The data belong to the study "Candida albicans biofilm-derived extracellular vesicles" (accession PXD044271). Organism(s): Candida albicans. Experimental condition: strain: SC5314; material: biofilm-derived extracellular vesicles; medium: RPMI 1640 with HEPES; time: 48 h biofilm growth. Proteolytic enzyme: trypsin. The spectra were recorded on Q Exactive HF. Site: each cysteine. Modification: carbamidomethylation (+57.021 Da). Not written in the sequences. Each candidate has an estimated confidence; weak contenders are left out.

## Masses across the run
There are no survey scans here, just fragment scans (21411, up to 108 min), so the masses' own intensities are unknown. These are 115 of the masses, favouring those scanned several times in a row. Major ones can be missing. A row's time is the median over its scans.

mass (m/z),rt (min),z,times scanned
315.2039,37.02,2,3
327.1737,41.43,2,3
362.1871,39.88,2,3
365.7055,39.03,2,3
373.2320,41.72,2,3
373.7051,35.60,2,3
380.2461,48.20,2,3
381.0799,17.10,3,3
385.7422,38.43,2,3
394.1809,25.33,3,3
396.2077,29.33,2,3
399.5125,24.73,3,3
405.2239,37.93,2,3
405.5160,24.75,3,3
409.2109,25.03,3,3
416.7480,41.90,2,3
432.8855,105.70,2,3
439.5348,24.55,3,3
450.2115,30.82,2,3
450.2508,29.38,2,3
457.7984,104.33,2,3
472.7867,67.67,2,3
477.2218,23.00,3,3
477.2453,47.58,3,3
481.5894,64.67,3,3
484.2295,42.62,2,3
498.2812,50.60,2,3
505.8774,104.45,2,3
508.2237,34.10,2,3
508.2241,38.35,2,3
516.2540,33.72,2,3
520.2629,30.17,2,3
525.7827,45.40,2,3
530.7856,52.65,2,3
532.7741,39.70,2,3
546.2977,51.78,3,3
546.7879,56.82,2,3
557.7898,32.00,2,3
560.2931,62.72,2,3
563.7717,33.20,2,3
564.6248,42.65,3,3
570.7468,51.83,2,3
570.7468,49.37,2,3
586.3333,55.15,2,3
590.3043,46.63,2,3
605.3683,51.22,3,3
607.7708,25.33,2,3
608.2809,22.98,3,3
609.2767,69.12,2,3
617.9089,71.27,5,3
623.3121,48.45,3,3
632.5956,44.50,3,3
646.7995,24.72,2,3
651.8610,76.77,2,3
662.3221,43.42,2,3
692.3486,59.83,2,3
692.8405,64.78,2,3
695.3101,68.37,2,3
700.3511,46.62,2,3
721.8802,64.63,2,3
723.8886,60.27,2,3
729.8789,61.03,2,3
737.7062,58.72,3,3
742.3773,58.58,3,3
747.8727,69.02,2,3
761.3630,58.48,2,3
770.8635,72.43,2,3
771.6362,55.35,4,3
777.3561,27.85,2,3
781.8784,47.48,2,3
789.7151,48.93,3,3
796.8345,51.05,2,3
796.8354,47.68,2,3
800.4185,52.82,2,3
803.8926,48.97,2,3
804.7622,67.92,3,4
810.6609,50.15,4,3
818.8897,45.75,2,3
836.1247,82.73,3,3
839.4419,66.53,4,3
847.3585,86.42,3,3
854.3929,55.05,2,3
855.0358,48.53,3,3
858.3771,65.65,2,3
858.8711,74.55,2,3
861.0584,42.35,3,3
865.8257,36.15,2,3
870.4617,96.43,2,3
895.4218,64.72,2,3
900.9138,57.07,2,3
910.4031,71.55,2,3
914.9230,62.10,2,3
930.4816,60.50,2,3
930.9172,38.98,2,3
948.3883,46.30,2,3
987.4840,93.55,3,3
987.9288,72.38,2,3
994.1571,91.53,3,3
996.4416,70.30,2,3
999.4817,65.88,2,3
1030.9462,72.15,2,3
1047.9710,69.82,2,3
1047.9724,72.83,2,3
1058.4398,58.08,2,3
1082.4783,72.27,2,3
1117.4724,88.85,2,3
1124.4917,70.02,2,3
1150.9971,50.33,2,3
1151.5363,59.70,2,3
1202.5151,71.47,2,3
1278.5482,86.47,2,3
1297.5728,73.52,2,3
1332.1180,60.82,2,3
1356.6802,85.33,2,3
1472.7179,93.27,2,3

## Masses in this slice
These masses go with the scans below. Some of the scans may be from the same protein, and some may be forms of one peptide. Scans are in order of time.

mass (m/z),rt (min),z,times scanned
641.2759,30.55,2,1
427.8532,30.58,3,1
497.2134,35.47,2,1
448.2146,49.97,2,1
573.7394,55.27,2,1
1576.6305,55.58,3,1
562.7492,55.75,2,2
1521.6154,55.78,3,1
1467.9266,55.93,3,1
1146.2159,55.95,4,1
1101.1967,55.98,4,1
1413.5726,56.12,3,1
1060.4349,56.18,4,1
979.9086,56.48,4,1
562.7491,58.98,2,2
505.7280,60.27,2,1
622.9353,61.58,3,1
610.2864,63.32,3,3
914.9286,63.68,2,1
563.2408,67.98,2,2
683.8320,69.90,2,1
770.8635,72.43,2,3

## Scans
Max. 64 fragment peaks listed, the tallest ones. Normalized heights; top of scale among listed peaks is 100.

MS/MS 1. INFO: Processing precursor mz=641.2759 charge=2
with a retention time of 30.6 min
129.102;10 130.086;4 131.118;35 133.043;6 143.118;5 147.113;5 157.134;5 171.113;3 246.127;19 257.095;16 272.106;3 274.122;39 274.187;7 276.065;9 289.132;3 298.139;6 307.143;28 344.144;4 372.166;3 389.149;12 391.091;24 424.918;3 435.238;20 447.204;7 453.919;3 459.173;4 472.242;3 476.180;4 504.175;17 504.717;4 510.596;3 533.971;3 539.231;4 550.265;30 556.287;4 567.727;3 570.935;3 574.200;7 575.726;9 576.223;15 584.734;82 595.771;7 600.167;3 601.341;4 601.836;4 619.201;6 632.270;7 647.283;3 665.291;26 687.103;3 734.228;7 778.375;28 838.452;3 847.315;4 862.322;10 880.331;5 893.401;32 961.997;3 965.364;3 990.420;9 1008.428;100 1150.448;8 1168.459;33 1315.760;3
Fragment ions:
147.113: y1 +K
307.143: y2 +C
435.238: y3 +K
550.265: y4 +D
665.291: y5 +D
778.375: y6 +L
893.401: y7 +D
447.204: y7(2+)
1008.428: y8 +D
504.717: y8(2+)
1168.459: y9 +C
584.734: y9(2+)
274.122: b2 +LC
389.149: b3 +D
504.175: b4 +D
847.315: b7 +LDD
129.102: y1-H2O
130.086: y1-NH3
289.132: y2-H2O
647.283: y5-H2O
990.420: y8-H2O
1150.448: y9-H2O
575.726: y9-H2O(2+)
576.223: y9-NH3(2+)
246.127: a2
476.180: a4
632.270: prec-H2O(2+)
276.065: internal-CD
344.144: internal-DDL
391.091: internal-CDD
459.173: internal-DDLD
472.242: internal-LDDK
133.043: imm C(cam)
Assignment: LCDDLDDKCK
Estimated probability: 0.99
Competing matches: none close

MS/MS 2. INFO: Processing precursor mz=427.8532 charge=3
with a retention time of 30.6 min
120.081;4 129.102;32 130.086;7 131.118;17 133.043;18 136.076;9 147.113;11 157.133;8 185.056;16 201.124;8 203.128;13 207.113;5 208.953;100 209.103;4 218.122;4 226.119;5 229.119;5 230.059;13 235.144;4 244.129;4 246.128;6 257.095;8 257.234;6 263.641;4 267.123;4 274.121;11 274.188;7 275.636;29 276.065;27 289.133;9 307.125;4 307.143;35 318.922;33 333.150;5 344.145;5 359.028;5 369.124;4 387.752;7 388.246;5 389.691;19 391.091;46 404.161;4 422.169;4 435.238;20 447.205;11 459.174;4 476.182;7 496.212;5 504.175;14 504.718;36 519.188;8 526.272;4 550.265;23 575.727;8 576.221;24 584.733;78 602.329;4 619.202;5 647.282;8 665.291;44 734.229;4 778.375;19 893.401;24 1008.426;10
The same neutral mass as scan 1, in a different charge state and at about the same time. Shared peaks include scan 1's y4, y5, y6, y7, y7(2+), y8, y8(2+) and y9(2+).
Fragment ions:
147.113: y1 +K
307.143: y2 +C
435.238: y3 +K
218.122: y3(2+)
550.265: y4 +D
275.636: y4(2+)
665.291: y5 +D
333.150: y5(2+)
778.375: y6 +L
389.691: y6(2+)
893.401: y7 +D
447.205: y7(2+)
1008.426: y8 +D
504.718: y8(2+)
584.733: y9(2+) +C
274.121: b2 +LC
504.175: b4 +DD
129.102: y1-H2O
130.086: y1-NH3
289.133: y2-H2O
267.123: y4-NH3(2+)
647.282: y5-H2O
575.727: y9-H2O(2+)
576.221: y9-NH3(2+)
246.128: a2
476.182: a4
201.124: internal-DL-CO
229.119: internal-DL
244.129: internal-DK
276.065: internal-CD
344.145: internal-DDL
391.091: internal-CDD
404.161: internal-DKC
459.174: internal-DDLD
519.188: internal-DDKC
133.043: imm C(cam)
Assignment: LCDDLDDKCK
Estimated probability: 0.99
Competing matches: none close

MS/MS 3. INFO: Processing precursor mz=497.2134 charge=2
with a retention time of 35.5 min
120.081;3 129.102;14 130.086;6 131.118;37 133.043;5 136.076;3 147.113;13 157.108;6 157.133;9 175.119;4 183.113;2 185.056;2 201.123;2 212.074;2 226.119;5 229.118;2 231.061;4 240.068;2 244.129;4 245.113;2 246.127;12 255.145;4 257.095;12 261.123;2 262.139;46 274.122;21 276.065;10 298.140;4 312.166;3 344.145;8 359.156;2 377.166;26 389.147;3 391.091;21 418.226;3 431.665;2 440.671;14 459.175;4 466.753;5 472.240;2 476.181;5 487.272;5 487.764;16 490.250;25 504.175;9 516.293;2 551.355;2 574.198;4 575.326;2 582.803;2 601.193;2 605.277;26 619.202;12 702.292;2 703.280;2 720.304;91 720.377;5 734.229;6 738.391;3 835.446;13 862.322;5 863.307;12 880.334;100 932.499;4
Against scan 1, this peptide measures about 288.12 Da lighter. The peaks in common include scan 1's b2, b3, b4 and y1. Shifted by that mass: scan 1's y4 to 262.139 (y2 here), y5 to 377.166 (y3 here), y6 to 490.250 (y4 here), y7 to 605.277 (y5 here), y8 to 720.304 (y6 here).
Fragment ions:
147.113: y1 +K
262.139: y2 +D
377.166: y3 +D
490.250: y4 +L
605.277: y5 +D
720.304: y6 +D
880.334: y7 +C
440.671: y7(2+)
274.122: b2 +LC
389.147: b3 +D
504.175: b4 +D
129.102: y1-H2O
130.086: y1-NH3
244.129: y2-H2O
245.113: y2-NH3
359.156: y3-H2O
472.240: y4-H2O
702.292: y6-H2O
703.280: y6-NH3
862.322: y7-H2O
863.307: y7-NH3
431.665: y7-H2O(2+)
246.127: a2
476.181: a4
201.123: internal-DL-CO
229.118: internal-DL
231.061: internal-DD
276.065: internal-CD
344.145: internal-DDL
391.091: internal-CDD
459.175: internal-DDLD
133.043: imm C(cam)
Assignment: LCDDLDDK
Estimated probability: 0.99
Competing matches: none close

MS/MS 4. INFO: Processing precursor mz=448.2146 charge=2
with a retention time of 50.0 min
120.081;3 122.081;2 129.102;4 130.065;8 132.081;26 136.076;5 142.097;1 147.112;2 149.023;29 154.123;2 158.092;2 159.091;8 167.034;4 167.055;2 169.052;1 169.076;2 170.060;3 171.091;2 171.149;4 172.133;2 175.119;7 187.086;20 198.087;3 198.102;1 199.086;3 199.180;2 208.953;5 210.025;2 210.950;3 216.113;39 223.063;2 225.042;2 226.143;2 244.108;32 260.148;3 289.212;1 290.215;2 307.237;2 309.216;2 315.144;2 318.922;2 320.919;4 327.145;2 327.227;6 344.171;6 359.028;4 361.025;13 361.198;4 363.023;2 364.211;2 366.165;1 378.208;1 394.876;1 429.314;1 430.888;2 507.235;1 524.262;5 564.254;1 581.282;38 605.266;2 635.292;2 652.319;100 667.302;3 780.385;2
Fragment ions:
175.119: y1 +R
361.198: y2 +W
524.262: y3 +Y
581.282: y4 +G
652.319: y5 +A
244.108: b2 +GW
315.144: b3 +A
158.092: y1-NH3
344.171: y2-NH3
507.235: y3-NH3
564.254: y4-NH3
635.292: y5-NH3
216.113: a2
136.076: imm Y
159.091: imm W
Assignment: GWAGYWR
Estimated probability: 0.99
Competing matches: none close

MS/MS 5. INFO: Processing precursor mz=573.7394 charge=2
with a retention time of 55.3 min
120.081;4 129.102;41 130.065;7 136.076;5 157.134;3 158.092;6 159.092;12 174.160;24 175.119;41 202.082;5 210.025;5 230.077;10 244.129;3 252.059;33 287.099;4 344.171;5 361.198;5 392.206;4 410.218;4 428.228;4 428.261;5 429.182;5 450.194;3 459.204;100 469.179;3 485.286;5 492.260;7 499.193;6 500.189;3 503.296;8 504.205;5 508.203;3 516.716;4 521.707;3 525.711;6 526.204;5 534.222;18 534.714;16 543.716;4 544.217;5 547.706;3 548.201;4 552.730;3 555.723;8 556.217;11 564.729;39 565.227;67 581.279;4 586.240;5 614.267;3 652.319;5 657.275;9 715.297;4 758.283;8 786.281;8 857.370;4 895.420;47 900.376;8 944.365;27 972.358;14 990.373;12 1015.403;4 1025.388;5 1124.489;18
Relative to scan 4, this peptide measures about 251.05 Da heavier. Recurring here: that scan's y1, y2, y4 and y5.
Fragment ions:
175.119: y1 +R
361.198: y2 +W
581.279: y4 +GY
652.319: y5 +A
895.420: y7 +GW
516.716: y8(2+) +D(na)
252.059: b2 +ND(na)
786.281: b7
972.358: b8 +W
158.092: y1-NH3
344.171: y2-NH3
1015.403: y8-NH3
508.203: y8-NH3(2+)
758.283: a7
944.365: a8
564.729: prec-H2O(2+)
565.227: prec-NH3(2+)
136.076: imm Y
159.092: imm W
Assignment: NDGWAGYWR + a sodium ion in place of a proton (+21.982 Da) (site open)
Estimated probability: 0.90
Competing matches: none close

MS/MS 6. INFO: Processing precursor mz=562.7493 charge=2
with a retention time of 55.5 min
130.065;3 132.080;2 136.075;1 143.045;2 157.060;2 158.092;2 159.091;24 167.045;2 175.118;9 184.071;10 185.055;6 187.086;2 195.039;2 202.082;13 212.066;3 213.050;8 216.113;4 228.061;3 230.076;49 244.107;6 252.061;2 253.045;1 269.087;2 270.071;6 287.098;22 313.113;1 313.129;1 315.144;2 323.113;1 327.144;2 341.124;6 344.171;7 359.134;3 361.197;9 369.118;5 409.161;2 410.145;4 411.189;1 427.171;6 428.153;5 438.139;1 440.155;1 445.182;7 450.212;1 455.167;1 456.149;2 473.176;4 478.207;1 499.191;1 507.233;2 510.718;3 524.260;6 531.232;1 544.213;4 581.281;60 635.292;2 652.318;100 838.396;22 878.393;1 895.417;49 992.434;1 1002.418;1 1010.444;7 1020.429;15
Relative to scan 5, this peptide measures about 21.98 Da lighter. Recurring here: that scan's y1, y2, y4, y5 and y7. Shifted by that mass: scan 5's b2 to 230.076.
Fragment ions:
175.118: y1 +R
361.197: y2 +W
524.260: y3 +Y
581.281: y4 +G
652.318: y5 +A
838.396: y6 +W
895.417: y7 +G
1010.444: y8 +D
230.076: b2 +ND
287.098: b3 +G
473.176: b4 +W
544.213: b5 +A
158.092: y1-NH3
344.171: y2-NH3
507.233: y3-NH3
635.292: y5-NH3
411.189: y6-NH3(2+)
878.393: y7-NH3
992.434: y8-H2O
212.066: b2-H2O
213.050: b2-NH3
269.087: b3-H2O
270.071: b3-NH3
455.167: b4-H2O
456.149: b4-NH3
202.082: a2
445.182: a4
216.113: internal-GW-CO
244.107: internal-GW
315.144: internal-GWA
359.134: internal-DGW
478.207: internal-WAGY
136.075: imm Y
159.091: imm W
Assignment: NDGWAGYWR
Estimated probability: 0.99
Competing matches: none close

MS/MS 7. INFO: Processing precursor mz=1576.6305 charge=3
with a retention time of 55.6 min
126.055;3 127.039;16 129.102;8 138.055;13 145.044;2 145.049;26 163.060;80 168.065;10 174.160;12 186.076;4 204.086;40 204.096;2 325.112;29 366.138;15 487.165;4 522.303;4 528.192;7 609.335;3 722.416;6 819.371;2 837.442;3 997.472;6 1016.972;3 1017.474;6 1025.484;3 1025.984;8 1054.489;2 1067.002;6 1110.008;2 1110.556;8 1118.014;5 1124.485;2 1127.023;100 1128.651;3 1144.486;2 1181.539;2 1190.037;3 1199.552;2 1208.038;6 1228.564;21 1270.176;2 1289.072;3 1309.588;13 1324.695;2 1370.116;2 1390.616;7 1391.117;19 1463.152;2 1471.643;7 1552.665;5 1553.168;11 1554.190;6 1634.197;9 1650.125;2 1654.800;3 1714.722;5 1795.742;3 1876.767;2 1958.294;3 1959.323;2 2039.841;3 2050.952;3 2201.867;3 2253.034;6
Fragment ions:
522.303: y4
609.335: y5 +S
722.416: y6 +L
837.442: y7 +D
997.472: y8 +C
1110.556: y9 +I
1324.695: y11 +TI
1654.800: y14 +SDQ
138.055: HexNAc fragment oxonium
168.065: HexNAc-2H2O oxonium
186.076: HexNAc-H2O oxonium
204.086: HexNAc oxonium
366.138: HexHexNAc oxonium
528.192: Hex2HexNAc oxonium
819.371: Y2(3+)
1025.484: Y0(2+)
1127.023: Y1(2+)
1228.564: Y2(2+)
1309.588: Y3(2+)
1390.616: Y4(2+)
1471.643: Y5(2+)
2253.034: Y1
1025.984: Y0(2+) 13C
1391.117: Y4(2+) 13C
Assignment: GSNHSDQTIICDLSFVTR with an N-glycan of about 2677 Da, composition not settled, taking the precursor as the M+1 isotope peak
Estimated probability: 0.90
Competing matches: none close

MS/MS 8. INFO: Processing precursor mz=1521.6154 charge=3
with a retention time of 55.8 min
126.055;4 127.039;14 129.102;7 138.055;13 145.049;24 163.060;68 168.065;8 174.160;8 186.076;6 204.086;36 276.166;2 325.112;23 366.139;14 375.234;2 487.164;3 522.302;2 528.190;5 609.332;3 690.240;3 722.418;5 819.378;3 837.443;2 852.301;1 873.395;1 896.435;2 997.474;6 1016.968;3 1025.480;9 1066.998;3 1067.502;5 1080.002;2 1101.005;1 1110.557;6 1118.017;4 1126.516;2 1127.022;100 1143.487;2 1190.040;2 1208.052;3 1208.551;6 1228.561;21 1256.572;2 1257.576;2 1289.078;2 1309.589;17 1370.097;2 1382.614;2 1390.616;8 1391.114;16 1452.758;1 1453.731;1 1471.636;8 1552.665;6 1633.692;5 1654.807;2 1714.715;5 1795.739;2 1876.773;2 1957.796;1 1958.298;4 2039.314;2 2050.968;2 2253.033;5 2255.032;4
Fragment ions:
276.166: y2 +TR
375.234: y3 +V
522.302: y4 +F
609.332: y5 +S
722.418: y6 +L
837.443: y7 +D
997.474: y8 +C
1110.557: y9 +I
1452.758: y12 +QTI
1654.807: y14 +SD
896.435: y15(2+) +H
138.055: HexNAc fragment oxonium
168.065: HexNAc-2H2O oxonium
186.076: HexNAc-H2O oxonium
204.086: HexNAc oxonium
366.139: HexHexNAc oxonium
528.190: Hex2HexNAc oxonium
819.378: Y2(3+)
873.395: Y3(3+)
1025.480: Y0(2+)
1127.022: Y1(2+)
1228.561: Y2(2+)
1309.589: Y3(2+)
1390.616: Y4(2+)
1471.636: Y5(2+)
2253.033: Y1
1391.114: Y4(2+) 13C
Assignment: GSNHSDQTIICDLSFVTR with an N-glycan of about 2513 Da, composition not settled
Estimated probability: 0.90
Competing matches: none close

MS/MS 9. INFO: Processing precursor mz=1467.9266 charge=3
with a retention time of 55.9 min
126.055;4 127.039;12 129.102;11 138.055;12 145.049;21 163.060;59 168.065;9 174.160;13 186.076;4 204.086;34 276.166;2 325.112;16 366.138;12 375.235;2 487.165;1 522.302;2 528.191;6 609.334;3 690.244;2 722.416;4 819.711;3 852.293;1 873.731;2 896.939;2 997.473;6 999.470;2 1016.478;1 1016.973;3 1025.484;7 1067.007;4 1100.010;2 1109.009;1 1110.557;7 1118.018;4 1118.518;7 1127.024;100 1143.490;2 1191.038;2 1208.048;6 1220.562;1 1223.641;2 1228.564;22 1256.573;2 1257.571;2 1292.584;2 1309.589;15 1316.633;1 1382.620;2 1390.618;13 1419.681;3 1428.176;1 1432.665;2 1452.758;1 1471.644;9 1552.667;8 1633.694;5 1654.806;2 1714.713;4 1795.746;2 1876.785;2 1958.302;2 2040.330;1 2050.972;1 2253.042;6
Fragment ions:
276.166: y2 +TR
375.235: y3 +V
522.302: y4 +F
609.334: y5 +S
722.416: y6 +L
997.473: y8 +CD
1110.557: y9 +I
1223.641: y10 +I
1452.758: y12 +QT
1654.806: y14 +SD
138.055: HexNAc fragment oxonium
168.065: HexNAc-2H2O oxonium
186.076: HexNAc-H2O oxonium
204.086: HexNAc oxonium
366.138: HexHexNAc oxonium
528.191: Hex2HexNAc oxonium
1025.484: Y0(2+)
1127.024: Y1(2+)
1228.564: Y2(2+)
1309.589: Y3(2+)
1390.618: Y4(2+)
1471.644: Y5(2+)
2253.042: Y1
Assignment: GSN(HexNAc2Hex12)HSDQTIICDLSFVTR via the M+1 peak
Estimated probability: 0.90
Competing matches: none close

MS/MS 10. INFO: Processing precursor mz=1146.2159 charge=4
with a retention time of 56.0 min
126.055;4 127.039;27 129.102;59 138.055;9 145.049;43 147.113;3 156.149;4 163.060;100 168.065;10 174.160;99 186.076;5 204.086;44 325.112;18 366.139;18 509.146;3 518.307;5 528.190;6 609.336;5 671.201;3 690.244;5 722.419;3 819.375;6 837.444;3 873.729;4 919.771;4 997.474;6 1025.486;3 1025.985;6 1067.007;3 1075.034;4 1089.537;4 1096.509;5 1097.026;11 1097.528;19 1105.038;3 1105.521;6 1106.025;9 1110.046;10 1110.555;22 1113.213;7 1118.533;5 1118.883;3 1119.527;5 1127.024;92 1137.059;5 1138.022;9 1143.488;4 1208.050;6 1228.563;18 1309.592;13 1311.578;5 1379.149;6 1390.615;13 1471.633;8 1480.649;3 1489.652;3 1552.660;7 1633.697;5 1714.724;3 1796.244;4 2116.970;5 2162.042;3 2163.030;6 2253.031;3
Fragment ions:
609.336: y5
722.419: y6 +L
837.444: y7 +D
997.474: y8 +C
1110.555: y9 +I
138.055: HexNAc fragment oxonium
168.065: HexNAc-2H2O oxonium
186.076: HexNAc-H2O oxonium
204.086: HexNAc oxonium
366.139: HexHexNAc oxonium
528.190: Hex2HexNAc oxonium
819.375: Y2(3+)
1025.486: Y0(2+)
1127.024: Y1(2+)
1228.563: Y2(2+)
1309.592: Y3(2+)
1390.615: Y4(2+)
1471.633: Y5(2+)
2253.031: Y1
1025.985: Y0(2+) 13C
Assignment: GSNHSDQTIICDLSFVTR with an N-glycan of about 2530 Da, composition not settled, taking the precursor as the M+2 isotope peak
Estimated probability: 0.90
Competing matches: none close

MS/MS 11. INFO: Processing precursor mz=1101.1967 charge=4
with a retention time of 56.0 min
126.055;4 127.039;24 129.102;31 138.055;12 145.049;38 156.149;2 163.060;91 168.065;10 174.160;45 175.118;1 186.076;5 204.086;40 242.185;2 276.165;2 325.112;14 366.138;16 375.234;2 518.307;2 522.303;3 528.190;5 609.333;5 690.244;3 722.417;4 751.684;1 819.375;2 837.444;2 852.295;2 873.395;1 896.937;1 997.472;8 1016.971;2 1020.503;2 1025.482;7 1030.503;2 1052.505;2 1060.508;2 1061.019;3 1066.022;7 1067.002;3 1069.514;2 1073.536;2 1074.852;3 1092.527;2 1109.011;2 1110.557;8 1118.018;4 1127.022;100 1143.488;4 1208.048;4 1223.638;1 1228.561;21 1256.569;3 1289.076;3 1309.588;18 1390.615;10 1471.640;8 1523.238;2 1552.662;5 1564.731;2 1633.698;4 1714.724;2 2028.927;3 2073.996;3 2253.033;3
Fragment ions:
175.118: y1 +R
276.165: y2 +T
375.234: y3 +V
522.303: y4 +F
609.333: y5 +S
722.417: y6 +L
837.444: y7 +D
997.472: y8 +C
1110.557: y9 +I
1223.638: y10 +I
138.055: HexNAc fragment oxonium
168.065: HexNAc-2H2O oxonium
186.076: HexNAc-H2O oxonium
204.086: HexNAc oxonium
366.138: HexHexNAc oxonium
528.190: Hex2HexNAc oxonium
751.684: Y1(3+)
819.375: Y2(3+)
873.395: Y3(3+)
1025.482: Y0(2+)
1127.022: Y1(2+)
1228.561: Y2(2+)
1309.588: Y3(2+)
1390.615: Y4(2+)
1471.640: Y5(2+)
2253.033: Y1
Assignment: GSN(HexNAc2Hex12)HSDQTIICDLSFVTR via the M+1 peak
Estimated probability: 0.90
Competing matches: none close

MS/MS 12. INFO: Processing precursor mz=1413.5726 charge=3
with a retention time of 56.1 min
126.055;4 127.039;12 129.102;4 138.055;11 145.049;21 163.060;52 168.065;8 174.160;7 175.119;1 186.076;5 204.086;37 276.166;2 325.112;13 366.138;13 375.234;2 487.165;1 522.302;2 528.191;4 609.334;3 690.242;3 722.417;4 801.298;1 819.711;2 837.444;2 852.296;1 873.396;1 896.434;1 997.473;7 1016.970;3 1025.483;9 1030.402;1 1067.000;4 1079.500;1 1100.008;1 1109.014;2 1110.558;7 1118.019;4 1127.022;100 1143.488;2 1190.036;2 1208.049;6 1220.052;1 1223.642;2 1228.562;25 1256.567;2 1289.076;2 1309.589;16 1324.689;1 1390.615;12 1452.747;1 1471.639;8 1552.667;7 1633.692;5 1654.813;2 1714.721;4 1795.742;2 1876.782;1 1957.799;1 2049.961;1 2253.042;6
Fragment ions:
175.119: y1 +R
276.166: y2 +T
375.234: y3 +V
522.302: y4 +F
609.334: y5 +S
722.417: y6 +L
837.444: y7 +D
997.473: y8 +C
1110.558: y9 +I
1223.642: y10 +I
1324.689: y11 +T
1452.747: y12 +Q
1654.813: y14 +SD
896.434: y15(2+) +H
138.055: HexNAc fragment oxonium
168.065: HexNAc-2H2O oxonium
186.076: HexNAc-H2O oxonium
204.086: HexNAc oxonium
366.138: HexHexNAc oxonium
528.191: Hex2HexNAc oxonium
873.396: Y3(3+)
1025.483: Y0(2+)
1127.022: Y1(2+)
1228.562: Y2(2+)
1309.589: Y3(2+)
1390.615: Y4(2+)
1471.639: Y5(2+)
2049.961: Y0
2253.042: Y1
Assignment: GSN(HexNAc2Hex11)HSDQTIICDLSFVTR
Estimated probability: 0.90
Competing matches: none close

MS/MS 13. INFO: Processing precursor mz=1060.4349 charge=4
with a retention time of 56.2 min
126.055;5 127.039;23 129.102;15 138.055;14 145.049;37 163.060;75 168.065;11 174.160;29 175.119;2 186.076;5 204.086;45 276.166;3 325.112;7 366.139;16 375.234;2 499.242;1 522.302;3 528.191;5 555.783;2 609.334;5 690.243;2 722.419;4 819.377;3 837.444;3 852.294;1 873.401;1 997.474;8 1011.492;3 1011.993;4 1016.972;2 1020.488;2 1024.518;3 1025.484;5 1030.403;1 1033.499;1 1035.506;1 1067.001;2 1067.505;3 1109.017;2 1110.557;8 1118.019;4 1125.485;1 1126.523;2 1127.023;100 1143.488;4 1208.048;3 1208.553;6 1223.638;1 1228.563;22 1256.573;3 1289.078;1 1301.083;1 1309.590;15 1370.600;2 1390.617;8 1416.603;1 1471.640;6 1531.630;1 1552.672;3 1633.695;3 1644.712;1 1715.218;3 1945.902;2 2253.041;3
Fragment ions:
175.119: y1 +R
276.166: y2 +T
375.234: y3 +V
522.302: y4 +F
609.334: y5 +S
722.419: y6 +L
837.444: y7 +D
997.474: y8 +C
499.242: y8(2+)
1110.557: y9 +I
555.783: y9(2+)
1223.638: y10 +I
138.055: HexNAc fragment oxonium
168.065: HexNAc-2H2O oxonium
186.076: HexNAc-H2O oxonium
204.086: HexNAc oxonium
366.139: HexHexNAc oxonium
528.191: Hex2HexNAc oxonium
819.377: Y2(3+)
873.401: Y3(3+)
1025.484: Y0(2+)
1127.023: Y1(2+)
1228.563: Y2(2+)
1309.590: Y3(2+)
1390.617: Y4(2+)
1471.640: Y5(2+)
2253.041: Y1
Assignment: GSN(HexNAc2Hex11)HSDQTIICDLSFVTR
Estimated probability: 0.90
Competing matches: none close

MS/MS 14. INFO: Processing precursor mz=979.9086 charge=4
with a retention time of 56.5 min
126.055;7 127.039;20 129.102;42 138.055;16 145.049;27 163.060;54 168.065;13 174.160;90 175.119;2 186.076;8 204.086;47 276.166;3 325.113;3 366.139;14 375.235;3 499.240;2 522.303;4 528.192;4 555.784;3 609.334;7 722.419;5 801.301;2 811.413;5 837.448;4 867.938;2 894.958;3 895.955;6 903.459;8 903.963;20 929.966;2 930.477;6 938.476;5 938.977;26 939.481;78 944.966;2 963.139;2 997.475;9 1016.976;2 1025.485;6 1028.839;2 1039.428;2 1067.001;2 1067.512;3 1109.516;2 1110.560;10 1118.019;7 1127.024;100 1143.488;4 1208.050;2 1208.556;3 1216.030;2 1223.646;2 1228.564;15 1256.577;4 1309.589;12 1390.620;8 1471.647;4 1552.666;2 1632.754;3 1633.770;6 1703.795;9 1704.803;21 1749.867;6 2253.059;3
Fragment ions:
175.119: y1 +R
276.166: y2 +T
375.235: y3 +V
522.303: y4 +F
609.334: y5 +S
722.419: y6 +L
837.448: y7 +D
997.475: y8 +C
499.240: y8(2+)
1110.560: y9 +I
555.784: y9(2+)
1223.646: y10 +I
138.055: HexNAc fragment oxonium
168.065: HexNAc-2H2O oxonium
186.076: HexNAc-H2O oxonium
204.086: HexNAc oxonium
366.139: HexHexNAc oxonium
528.192: Hex2HexNAc oxonium
1025.485: Y0(2+)
1127.024: Y1(2+)
1228.564: Y2(2+)
1309.589: Y3(2+)
1390.620: Y4(2+)
1471.647: Y5(2+)
2253.059: Y1
Assignment: GSN(HexNAc2Hex9)HSDQTIICDLSFVTR via the M+2 peak
Estimated probability: 0.90
Competing matches: none close

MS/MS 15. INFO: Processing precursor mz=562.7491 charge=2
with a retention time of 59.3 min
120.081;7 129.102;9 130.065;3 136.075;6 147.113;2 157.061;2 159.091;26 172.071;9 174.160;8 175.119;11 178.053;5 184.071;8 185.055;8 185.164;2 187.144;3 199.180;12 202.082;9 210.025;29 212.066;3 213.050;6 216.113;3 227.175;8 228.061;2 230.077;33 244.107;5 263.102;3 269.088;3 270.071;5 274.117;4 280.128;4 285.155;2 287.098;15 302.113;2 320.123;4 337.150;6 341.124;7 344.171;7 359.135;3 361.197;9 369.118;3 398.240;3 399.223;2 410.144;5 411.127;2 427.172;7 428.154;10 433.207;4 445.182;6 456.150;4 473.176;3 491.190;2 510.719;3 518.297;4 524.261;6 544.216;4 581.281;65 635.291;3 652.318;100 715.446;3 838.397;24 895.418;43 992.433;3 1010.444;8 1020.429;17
Same precursor as scan 6, but 4 min later. Recurring here: that scan's y1, y2, y3, y4, y5, y6, y7 and y8.
Fragment ions:
175.119: y1 +R
361.197: y2 +W
524.261: y3 +Y
581.281: y4 +G
652.318: y5 +A
838.397: y6 +W
895.418: y7 +G
1010.444: y8 +D
230.077: b2 +ND
287.098: b3 +G
473.176: b4 +W
544.216: b5 +A
344.171: y2-NH3
635.291: y5-NH3
992.433: y8-H2O
212.066: b2-H2O
213.050: b2-NH3
269.088: b3-H2O
270.071: b3-NH3
456.150: b4-NH3
202.082: a2
445.182: a4
216.113: internal-GW-CO
244.107: internal-GW
359.135: internal-DGW
136.075: imm Y
159.091: imm W
Assignment: NDGWAGYWR
Estimated probability: 0.99
Competing matches: none close

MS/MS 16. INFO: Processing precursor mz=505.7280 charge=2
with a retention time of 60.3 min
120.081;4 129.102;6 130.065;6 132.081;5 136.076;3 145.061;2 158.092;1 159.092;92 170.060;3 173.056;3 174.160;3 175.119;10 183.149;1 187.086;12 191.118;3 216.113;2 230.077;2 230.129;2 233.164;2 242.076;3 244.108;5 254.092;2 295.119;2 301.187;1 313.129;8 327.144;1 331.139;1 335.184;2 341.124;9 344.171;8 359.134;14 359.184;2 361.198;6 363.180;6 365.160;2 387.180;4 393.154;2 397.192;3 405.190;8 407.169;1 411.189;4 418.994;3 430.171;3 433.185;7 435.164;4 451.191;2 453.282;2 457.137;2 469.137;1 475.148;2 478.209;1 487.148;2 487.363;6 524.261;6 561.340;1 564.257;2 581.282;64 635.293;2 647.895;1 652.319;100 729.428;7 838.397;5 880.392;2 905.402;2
Against scan 15, this peptide measures about 114.04 Da lighter. Recurring here: that scan's y1, y2, y3, y4, y5 and y6. Shifted by that mass: that scan's b3 to 173.056 (b2 here), b4 to 359.134 (b3 here), b5 to 430.171 (b4 here).
Fragment ions:
175.119: y1 +R
361.198: y2 +W
524.261: y3 +Y
581.282: y4 +G
652.319: y5 +A
838.397: y6 +W
173.056: b2 +DG
359.134: b3 +W
430.171: b4 +A
158.092: y1-NH3
344.171: y2-NH3
564.257: y4-NH3
635.293: y5-NH3
411.189: y6-NH3(2+)
341.124: b3-H2O
145.061: a2
331.139: a3
216.113: internal-GW-CO
244.108: internal-GW
407.169: internal-GYW
478.209: internal-WAGY
136.076: imm Y
159.092: imm W
Assignment: DGWAGYWR
Estimated probability: 0.99
Competing matches: none close

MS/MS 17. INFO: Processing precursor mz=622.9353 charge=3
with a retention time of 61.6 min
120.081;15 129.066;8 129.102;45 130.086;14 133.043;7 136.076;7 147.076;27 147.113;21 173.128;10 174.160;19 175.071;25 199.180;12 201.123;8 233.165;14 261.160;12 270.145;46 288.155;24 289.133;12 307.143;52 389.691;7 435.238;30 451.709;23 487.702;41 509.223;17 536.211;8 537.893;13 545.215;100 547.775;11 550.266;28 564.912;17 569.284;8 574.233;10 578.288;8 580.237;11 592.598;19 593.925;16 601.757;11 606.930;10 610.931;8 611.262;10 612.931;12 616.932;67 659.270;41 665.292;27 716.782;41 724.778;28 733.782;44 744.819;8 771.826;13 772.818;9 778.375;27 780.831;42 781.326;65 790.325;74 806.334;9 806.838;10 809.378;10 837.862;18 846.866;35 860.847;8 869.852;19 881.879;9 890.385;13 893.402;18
Against scan 2, the neutral mass is about 585.25 Da heavier. The peaks in common include scan 2's y1, y2, y3, y4, y5, y6, y6(2+) and y7.
Fragment ions:
147.113: y1 +K
307.143: y2 +C
435.238: y3 +K
550.266: y4 +D
665.292: y5 +D
778.375: y6 +L
389.691: y6(2+)
893.402: y7 +D
733.782: y11(2+)
790.325: y12(2+) +L
846.866: y13(2+) +I
564.912: y13(3+)
890.385: y14(2+) +S
593.925: y14(3+)
175.071: b2 +SS
288.155: b3 +I
780.831: b13(2+)
860.847: b14(2+) +C
129.102: y1-H2O
130.086: y1-NH3
289.133: y2-H2O
724.778: y11-H2O(2+)
781.326: y12-H2O(2+)
837.862: y13-H2O(2+)
270.145: b3-H2O
771.826: b13-H2O(2+)
147.076: a2
616.932: prec-H2O(3+)
173.128: internal-SI-CO
201.123: internal-SI
233.165: internal-LF-CO
261.160: internal-LF
120.081: imm F
133.043: imm C(cam)
Assignment: SSILFLCDDLDDKCK plus a calcium ion in place of two protons (+37.947 Da), site not determined
Estimated probability: 0.90
Competing matches: none close

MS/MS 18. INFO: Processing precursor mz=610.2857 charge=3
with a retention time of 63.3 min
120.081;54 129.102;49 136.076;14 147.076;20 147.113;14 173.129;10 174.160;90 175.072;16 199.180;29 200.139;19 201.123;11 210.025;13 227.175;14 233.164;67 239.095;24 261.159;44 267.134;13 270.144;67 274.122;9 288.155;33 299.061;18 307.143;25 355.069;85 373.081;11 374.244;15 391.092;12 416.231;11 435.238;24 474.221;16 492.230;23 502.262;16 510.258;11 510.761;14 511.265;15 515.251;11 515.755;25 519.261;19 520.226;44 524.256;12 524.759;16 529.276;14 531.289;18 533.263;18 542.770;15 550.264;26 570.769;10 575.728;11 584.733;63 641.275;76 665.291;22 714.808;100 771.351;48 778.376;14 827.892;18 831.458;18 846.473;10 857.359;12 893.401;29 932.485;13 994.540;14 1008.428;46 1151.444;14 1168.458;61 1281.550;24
Against scan 17, this peptide measures about 37.95 Da lighter. The peaks in common include that scan's b3, y1, y2, y3, y4, y5, y6 and y7. Moved by the same mass, divided by the ion's charge: that scan's y11(2+) to 714.808, y12(2+) to 771.351, y13(2+) to 827.892.
Fragment ions:
147.113: y1 +K
307.143: y2 +C
435.238: y3 +K
550.264: y4 +D
665.291: y5 +D
778.376: y6 +L
893.401: y7 +D
1008.428: y8 +D
1168.458: y9 +C
584.733: y9(2+)
1281.550: y10 +L
641.275: y10(2+)
714.808: y11(2+) +F
771.351: y12(2+) +L
827.892: y13(2+) +I
175.072: b2 +SS
288.155: b3 +I
129.102: y1-H2O
575.728: y9-H2O(2+)
270.144: b3-H2O
147.076: a2
173.129: internal-SI-CO
199.180: internal-IL-CO
201.123: internal-SI
227.175: internal-IL
233.164: internal-LF-CO
261.159: internal-LF
274.122: internal-LC
374.244: internal-ILF
391.092: internal-CDD
120.081: imm F
Assignment: SSILFLCDDLDDKCK
Estimated probability: 0.99
Competing matches: none close

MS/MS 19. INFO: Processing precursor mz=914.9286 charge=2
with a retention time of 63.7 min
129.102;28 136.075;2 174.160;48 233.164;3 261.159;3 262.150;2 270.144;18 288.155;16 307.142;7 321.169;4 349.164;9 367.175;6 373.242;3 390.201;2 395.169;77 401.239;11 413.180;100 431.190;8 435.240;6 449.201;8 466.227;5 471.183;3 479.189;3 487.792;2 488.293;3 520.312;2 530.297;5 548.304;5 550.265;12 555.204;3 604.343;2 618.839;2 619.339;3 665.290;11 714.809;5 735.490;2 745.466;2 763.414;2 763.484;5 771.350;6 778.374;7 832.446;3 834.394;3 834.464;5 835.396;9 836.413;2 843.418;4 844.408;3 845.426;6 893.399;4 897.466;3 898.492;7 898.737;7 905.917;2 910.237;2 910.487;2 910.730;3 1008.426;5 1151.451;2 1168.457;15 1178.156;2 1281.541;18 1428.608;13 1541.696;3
The same neutral mass as scan 18, at another charge and at about the same time. Recurring here: scan 18's y5, y6, y7, y8, y9, y10, y11(2+) and y12(2+).
Fragment ions:
307.142: y2 +CK
435.240: y3 +K
550.265: y4 +D
665.290: y5 +D
778.374: y6 +L
893.399: y7 +D
1008.426: y8 +D
1168.457: y9 +C
1281.541: y10 +L
1428.608: y11 +F
714.809: y11(2+)
1541.696: y12 +L
771.350: y12(2+)
288.155: b3 +SSI
401.239: b4 +L
548.304: b5 +F
129.102: y1-H2O
270.144: b3-H2O
530.297: b5-H2O
373.242: a4
520.312: a5
905.917: prec-H2O(2+)
Assignment: SSILFLCDDLDDKCK
Estimated probability: 0.99
Competing matches: none close

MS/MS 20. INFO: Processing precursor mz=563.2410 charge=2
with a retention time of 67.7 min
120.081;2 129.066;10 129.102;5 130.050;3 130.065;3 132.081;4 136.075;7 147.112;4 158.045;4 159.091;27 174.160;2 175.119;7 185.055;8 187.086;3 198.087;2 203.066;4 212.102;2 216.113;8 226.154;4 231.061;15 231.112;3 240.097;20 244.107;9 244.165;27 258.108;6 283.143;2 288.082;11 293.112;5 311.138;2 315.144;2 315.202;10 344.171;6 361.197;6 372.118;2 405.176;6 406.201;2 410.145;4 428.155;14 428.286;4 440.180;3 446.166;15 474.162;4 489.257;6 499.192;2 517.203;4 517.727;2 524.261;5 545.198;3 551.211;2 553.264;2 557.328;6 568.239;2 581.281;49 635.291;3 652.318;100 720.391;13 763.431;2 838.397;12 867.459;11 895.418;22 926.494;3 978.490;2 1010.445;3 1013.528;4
Relative to scan 6, this peptide measures about 0.98 Da heavier. Recurring here: scan 6's y1, y2, y3, y4, y5, y6, y7 and y8. Moved by the same mass: that scan's b2 to 231.061, b3 to 288.082, b4 to 474.162, b5 to 545.198.
Fragment ions:
175.119: y1 +R
361.197: y2 +W
524.261: y3 +Y
581.281: y4 +G
652.318: y5 +A
838.397: y6 +W
895.418: y7 +G
1010.445: y8 +D
231.061: b2 +N(deam)D
288.082: b3 +G
474.162: b4 +W
545.198: b5 +A
344.171: y2-NH3
635.291: y5-NH3
203.066: a2
446.166: a4
517.203: a5
129.066: internal-AG
216.113: internal-GW-CO
244.107: internal-GW
315.144: internal-GWA
136.075: imm Y
159.091: imm W
Assignment: N(deam)DGWAGYWR
Estimated probability: 0.99
Competing matches: none close

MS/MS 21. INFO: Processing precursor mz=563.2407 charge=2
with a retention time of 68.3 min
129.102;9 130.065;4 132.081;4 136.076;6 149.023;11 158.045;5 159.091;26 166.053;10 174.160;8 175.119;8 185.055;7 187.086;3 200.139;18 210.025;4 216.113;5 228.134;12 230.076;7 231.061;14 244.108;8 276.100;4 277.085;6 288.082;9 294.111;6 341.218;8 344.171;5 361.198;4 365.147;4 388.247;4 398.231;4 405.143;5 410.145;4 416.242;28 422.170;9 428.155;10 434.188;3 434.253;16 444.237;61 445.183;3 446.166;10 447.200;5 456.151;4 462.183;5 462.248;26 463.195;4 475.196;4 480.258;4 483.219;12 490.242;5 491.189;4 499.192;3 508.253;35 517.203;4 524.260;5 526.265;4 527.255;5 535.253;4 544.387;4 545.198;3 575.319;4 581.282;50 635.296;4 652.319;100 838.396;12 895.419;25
The same precursor as scan 20. Recurring here: scan 20's b5, y1, y2, y3, y4, y5, y6 and y7.
Fragment ions:
175.119: y1 +R
361.198: y2 +W
524.260: y3 +Y
581.282: y4 +G
652.319: y5 +A
838.396: y6 +W
895.419: y7 +G
231.061: b2 +N(deam)D
288.082: b3 +G
545.198: b5 +WA
344.171: y2-NH3
635.296: y5-NH3
456.151: b4-H2O
517.203: a5
136.076: imm Y
159.091: imm W
Assignment: N(deam)DGWAGYWR
Estimated probability: 0.98
Competing matches: none close

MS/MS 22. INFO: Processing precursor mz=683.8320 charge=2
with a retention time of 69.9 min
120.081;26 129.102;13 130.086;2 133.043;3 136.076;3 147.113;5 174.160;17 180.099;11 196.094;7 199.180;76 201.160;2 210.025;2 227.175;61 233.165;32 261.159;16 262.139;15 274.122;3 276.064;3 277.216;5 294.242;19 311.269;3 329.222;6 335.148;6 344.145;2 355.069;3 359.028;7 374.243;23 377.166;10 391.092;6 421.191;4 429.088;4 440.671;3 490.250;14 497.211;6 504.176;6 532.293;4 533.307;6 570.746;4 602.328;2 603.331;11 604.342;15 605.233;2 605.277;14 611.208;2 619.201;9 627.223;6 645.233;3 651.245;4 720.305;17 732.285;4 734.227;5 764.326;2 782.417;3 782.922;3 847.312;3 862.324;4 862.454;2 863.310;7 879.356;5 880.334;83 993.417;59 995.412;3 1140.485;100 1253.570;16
Relative to scan 3, this peptide measures about 373.24 Da heavier. Recurring here: scan 3's y1, y2, y3, y4, y5, y6, y7 and y7(2+).
Fragment ions:
147.113: y1 +K
262.139: y2 +D
377.166: y3 +D
490.250: y4 +L
605.277: y5 +D
720.305: y6 +D
880.334: y7 +C
440.671: y7(2+)
993.417: y8 +L
497.211: y8(2+)
1140.485: y9 +F
570.746: y9(2+)
1253.570: y10 +L
227.175: b2 +IL
374.243: b3 +F
129.102: y1-H2O
130.086: y1-NH3
862.324: y7-H2O
863.310: y7-NH3
199.180: a2
233.165: internal-LF-CO
261.159: internal-LF
274.122: internal-LC
276.064: internal-CD
344.145: internal-DDL
391.092: internal-CDD
421.191: internal-FLC
504.176: internal-LCDD
120.081: imm F
133.043: imm C(cam)
Assignment: ILFLCDDLDDK
Estimated probability: 0.99
Competing matches: none close

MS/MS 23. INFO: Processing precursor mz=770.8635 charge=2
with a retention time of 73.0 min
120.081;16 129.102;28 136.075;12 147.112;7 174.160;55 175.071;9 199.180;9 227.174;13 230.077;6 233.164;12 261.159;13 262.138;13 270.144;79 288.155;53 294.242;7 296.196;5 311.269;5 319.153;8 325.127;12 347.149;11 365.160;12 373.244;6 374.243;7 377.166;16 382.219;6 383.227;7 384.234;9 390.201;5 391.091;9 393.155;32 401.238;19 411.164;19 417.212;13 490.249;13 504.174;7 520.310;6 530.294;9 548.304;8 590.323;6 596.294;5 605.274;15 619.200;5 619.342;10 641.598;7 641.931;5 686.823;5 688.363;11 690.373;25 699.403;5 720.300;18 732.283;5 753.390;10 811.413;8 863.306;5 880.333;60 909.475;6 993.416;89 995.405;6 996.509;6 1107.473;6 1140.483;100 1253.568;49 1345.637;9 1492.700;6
Relative to scan 22, this peptide measures about 174.06 Da heavier. Shared peaks include that scan's y3, y4, y5, y6, y7, y8, y9 and y10. Shifted by that mass: scan 22's b2 to 401.238 (b4 here), b3 to 548.304 (b5 here).
Fragment ions:
147.112: y1 +K
262.138: y2 +D
377.166: y3 +D
490.249: y4 +L
605.274: y5 +D
720.300: y6 +D
880.333: y7 +C
993.416: y8 +L
1140.483: y9 +F
1253.568: y10 +L
175.071: b2 +SS
288.155: b3 +I
401.238: b4 +L
548.304: b5 +F
129.102: y1-H2O
863.306: y7-NH3
270.144: b3-H2O
383.227: b4-H2O
530.294: b5-H2O
373.244: a4
520.310: a5
199.180: internal-IL-CO
227.174: internal-IL
233.164: internal-LF-CO
261.159: internal-LF
374.243: internal-ILF
391.091: internal-CDD
504.174: internal-LCDD
120.081: imm F
Assignment: SSILFLCDDLDDK
Estimated probability: 0.99
Competing matches: none close

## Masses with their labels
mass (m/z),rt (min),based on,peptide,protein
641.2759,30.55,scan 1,LCDDLDDKCK,PRA1
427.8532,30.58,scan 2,LCDDLDDKCK,PRA1
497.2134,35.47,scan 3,LCDDLDDK,PRA1
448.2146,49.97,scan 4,GWAGYWR,PRA1
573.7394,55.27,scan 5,"NDGWAGYWR and a sodium ion in place of a proton (+21.982 Da), position not fixed by the fragments",PRA1
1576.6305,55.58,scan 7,"GSNHSDQTIICDLSFVTR with an N-glycan of about 2677 Da, composition not settled, taking the precursor as the M+1 isotope peak",PRA1
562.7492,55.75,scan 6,NDGWAGYWR,PRA1
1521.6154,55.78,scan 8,GSNHSDQTIICDLSFVTR plus an N-glycan near 2513 Da; its composition is open,PRA1
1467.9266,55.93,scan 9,GSN(HexNAc2Hex12)HSDQTIICDLSFVTR via the M+1 peak,PRA1
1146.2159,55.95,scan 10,"GSNHSDQTIICDLSFVTR carrying about 2530 Da of N-glycan of unsettled composition, taking the precursor as the M+2 isotope peak",PRA1
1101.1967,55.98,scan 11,GSN(HexNAc2Hex12)HSDQTIICDLSFVTR via the M+1 peak,PRA1
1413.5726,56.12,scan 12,GSN(HexNAc2Hex11)HSDQTIICDLSFVTR,PRA1
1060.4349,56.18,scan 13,GSN(HexNAc2Hex11)HSDQTIICDLSFVTR,PRA1
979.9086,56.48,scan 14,GSN(HexNAc2Hex9)HSDQTIICDLSFVTR via the M+2 peak,PRA1
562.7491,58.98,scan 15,NDGWAGYWR,PRA1
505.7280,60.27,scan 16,DGWAGYWR,PRA1
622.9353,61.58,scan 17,SSILFLCDDLDDKCK with a calcium ion in place of two protons (+37.947 Da) (unlocalised),PRA1
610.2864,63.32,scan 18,SSILFLCDDLDDKCK,PRA1
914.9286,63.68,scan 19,SSILFLCDDLDDKCK,PRA1
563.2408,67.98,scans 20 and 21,N(deam)DGWAGYWR,PRA1
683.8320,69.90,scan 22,ILFLCDDLDDK,PRA1
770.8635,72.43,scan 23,SSILFLCDDLDDK,PRA1

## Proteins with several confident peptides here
- Scans 1, 2, 3, 4, 5, 6, 7, 8, 9, 10, 11, 12, 13, 14, 15, 16, 17, 18, 19, 20, 21, 22 and 23: 9 peptides of pH-regulated antigen PRA1 (PRA1, P87020). These scans cover residues 109-150 of its 299 residues.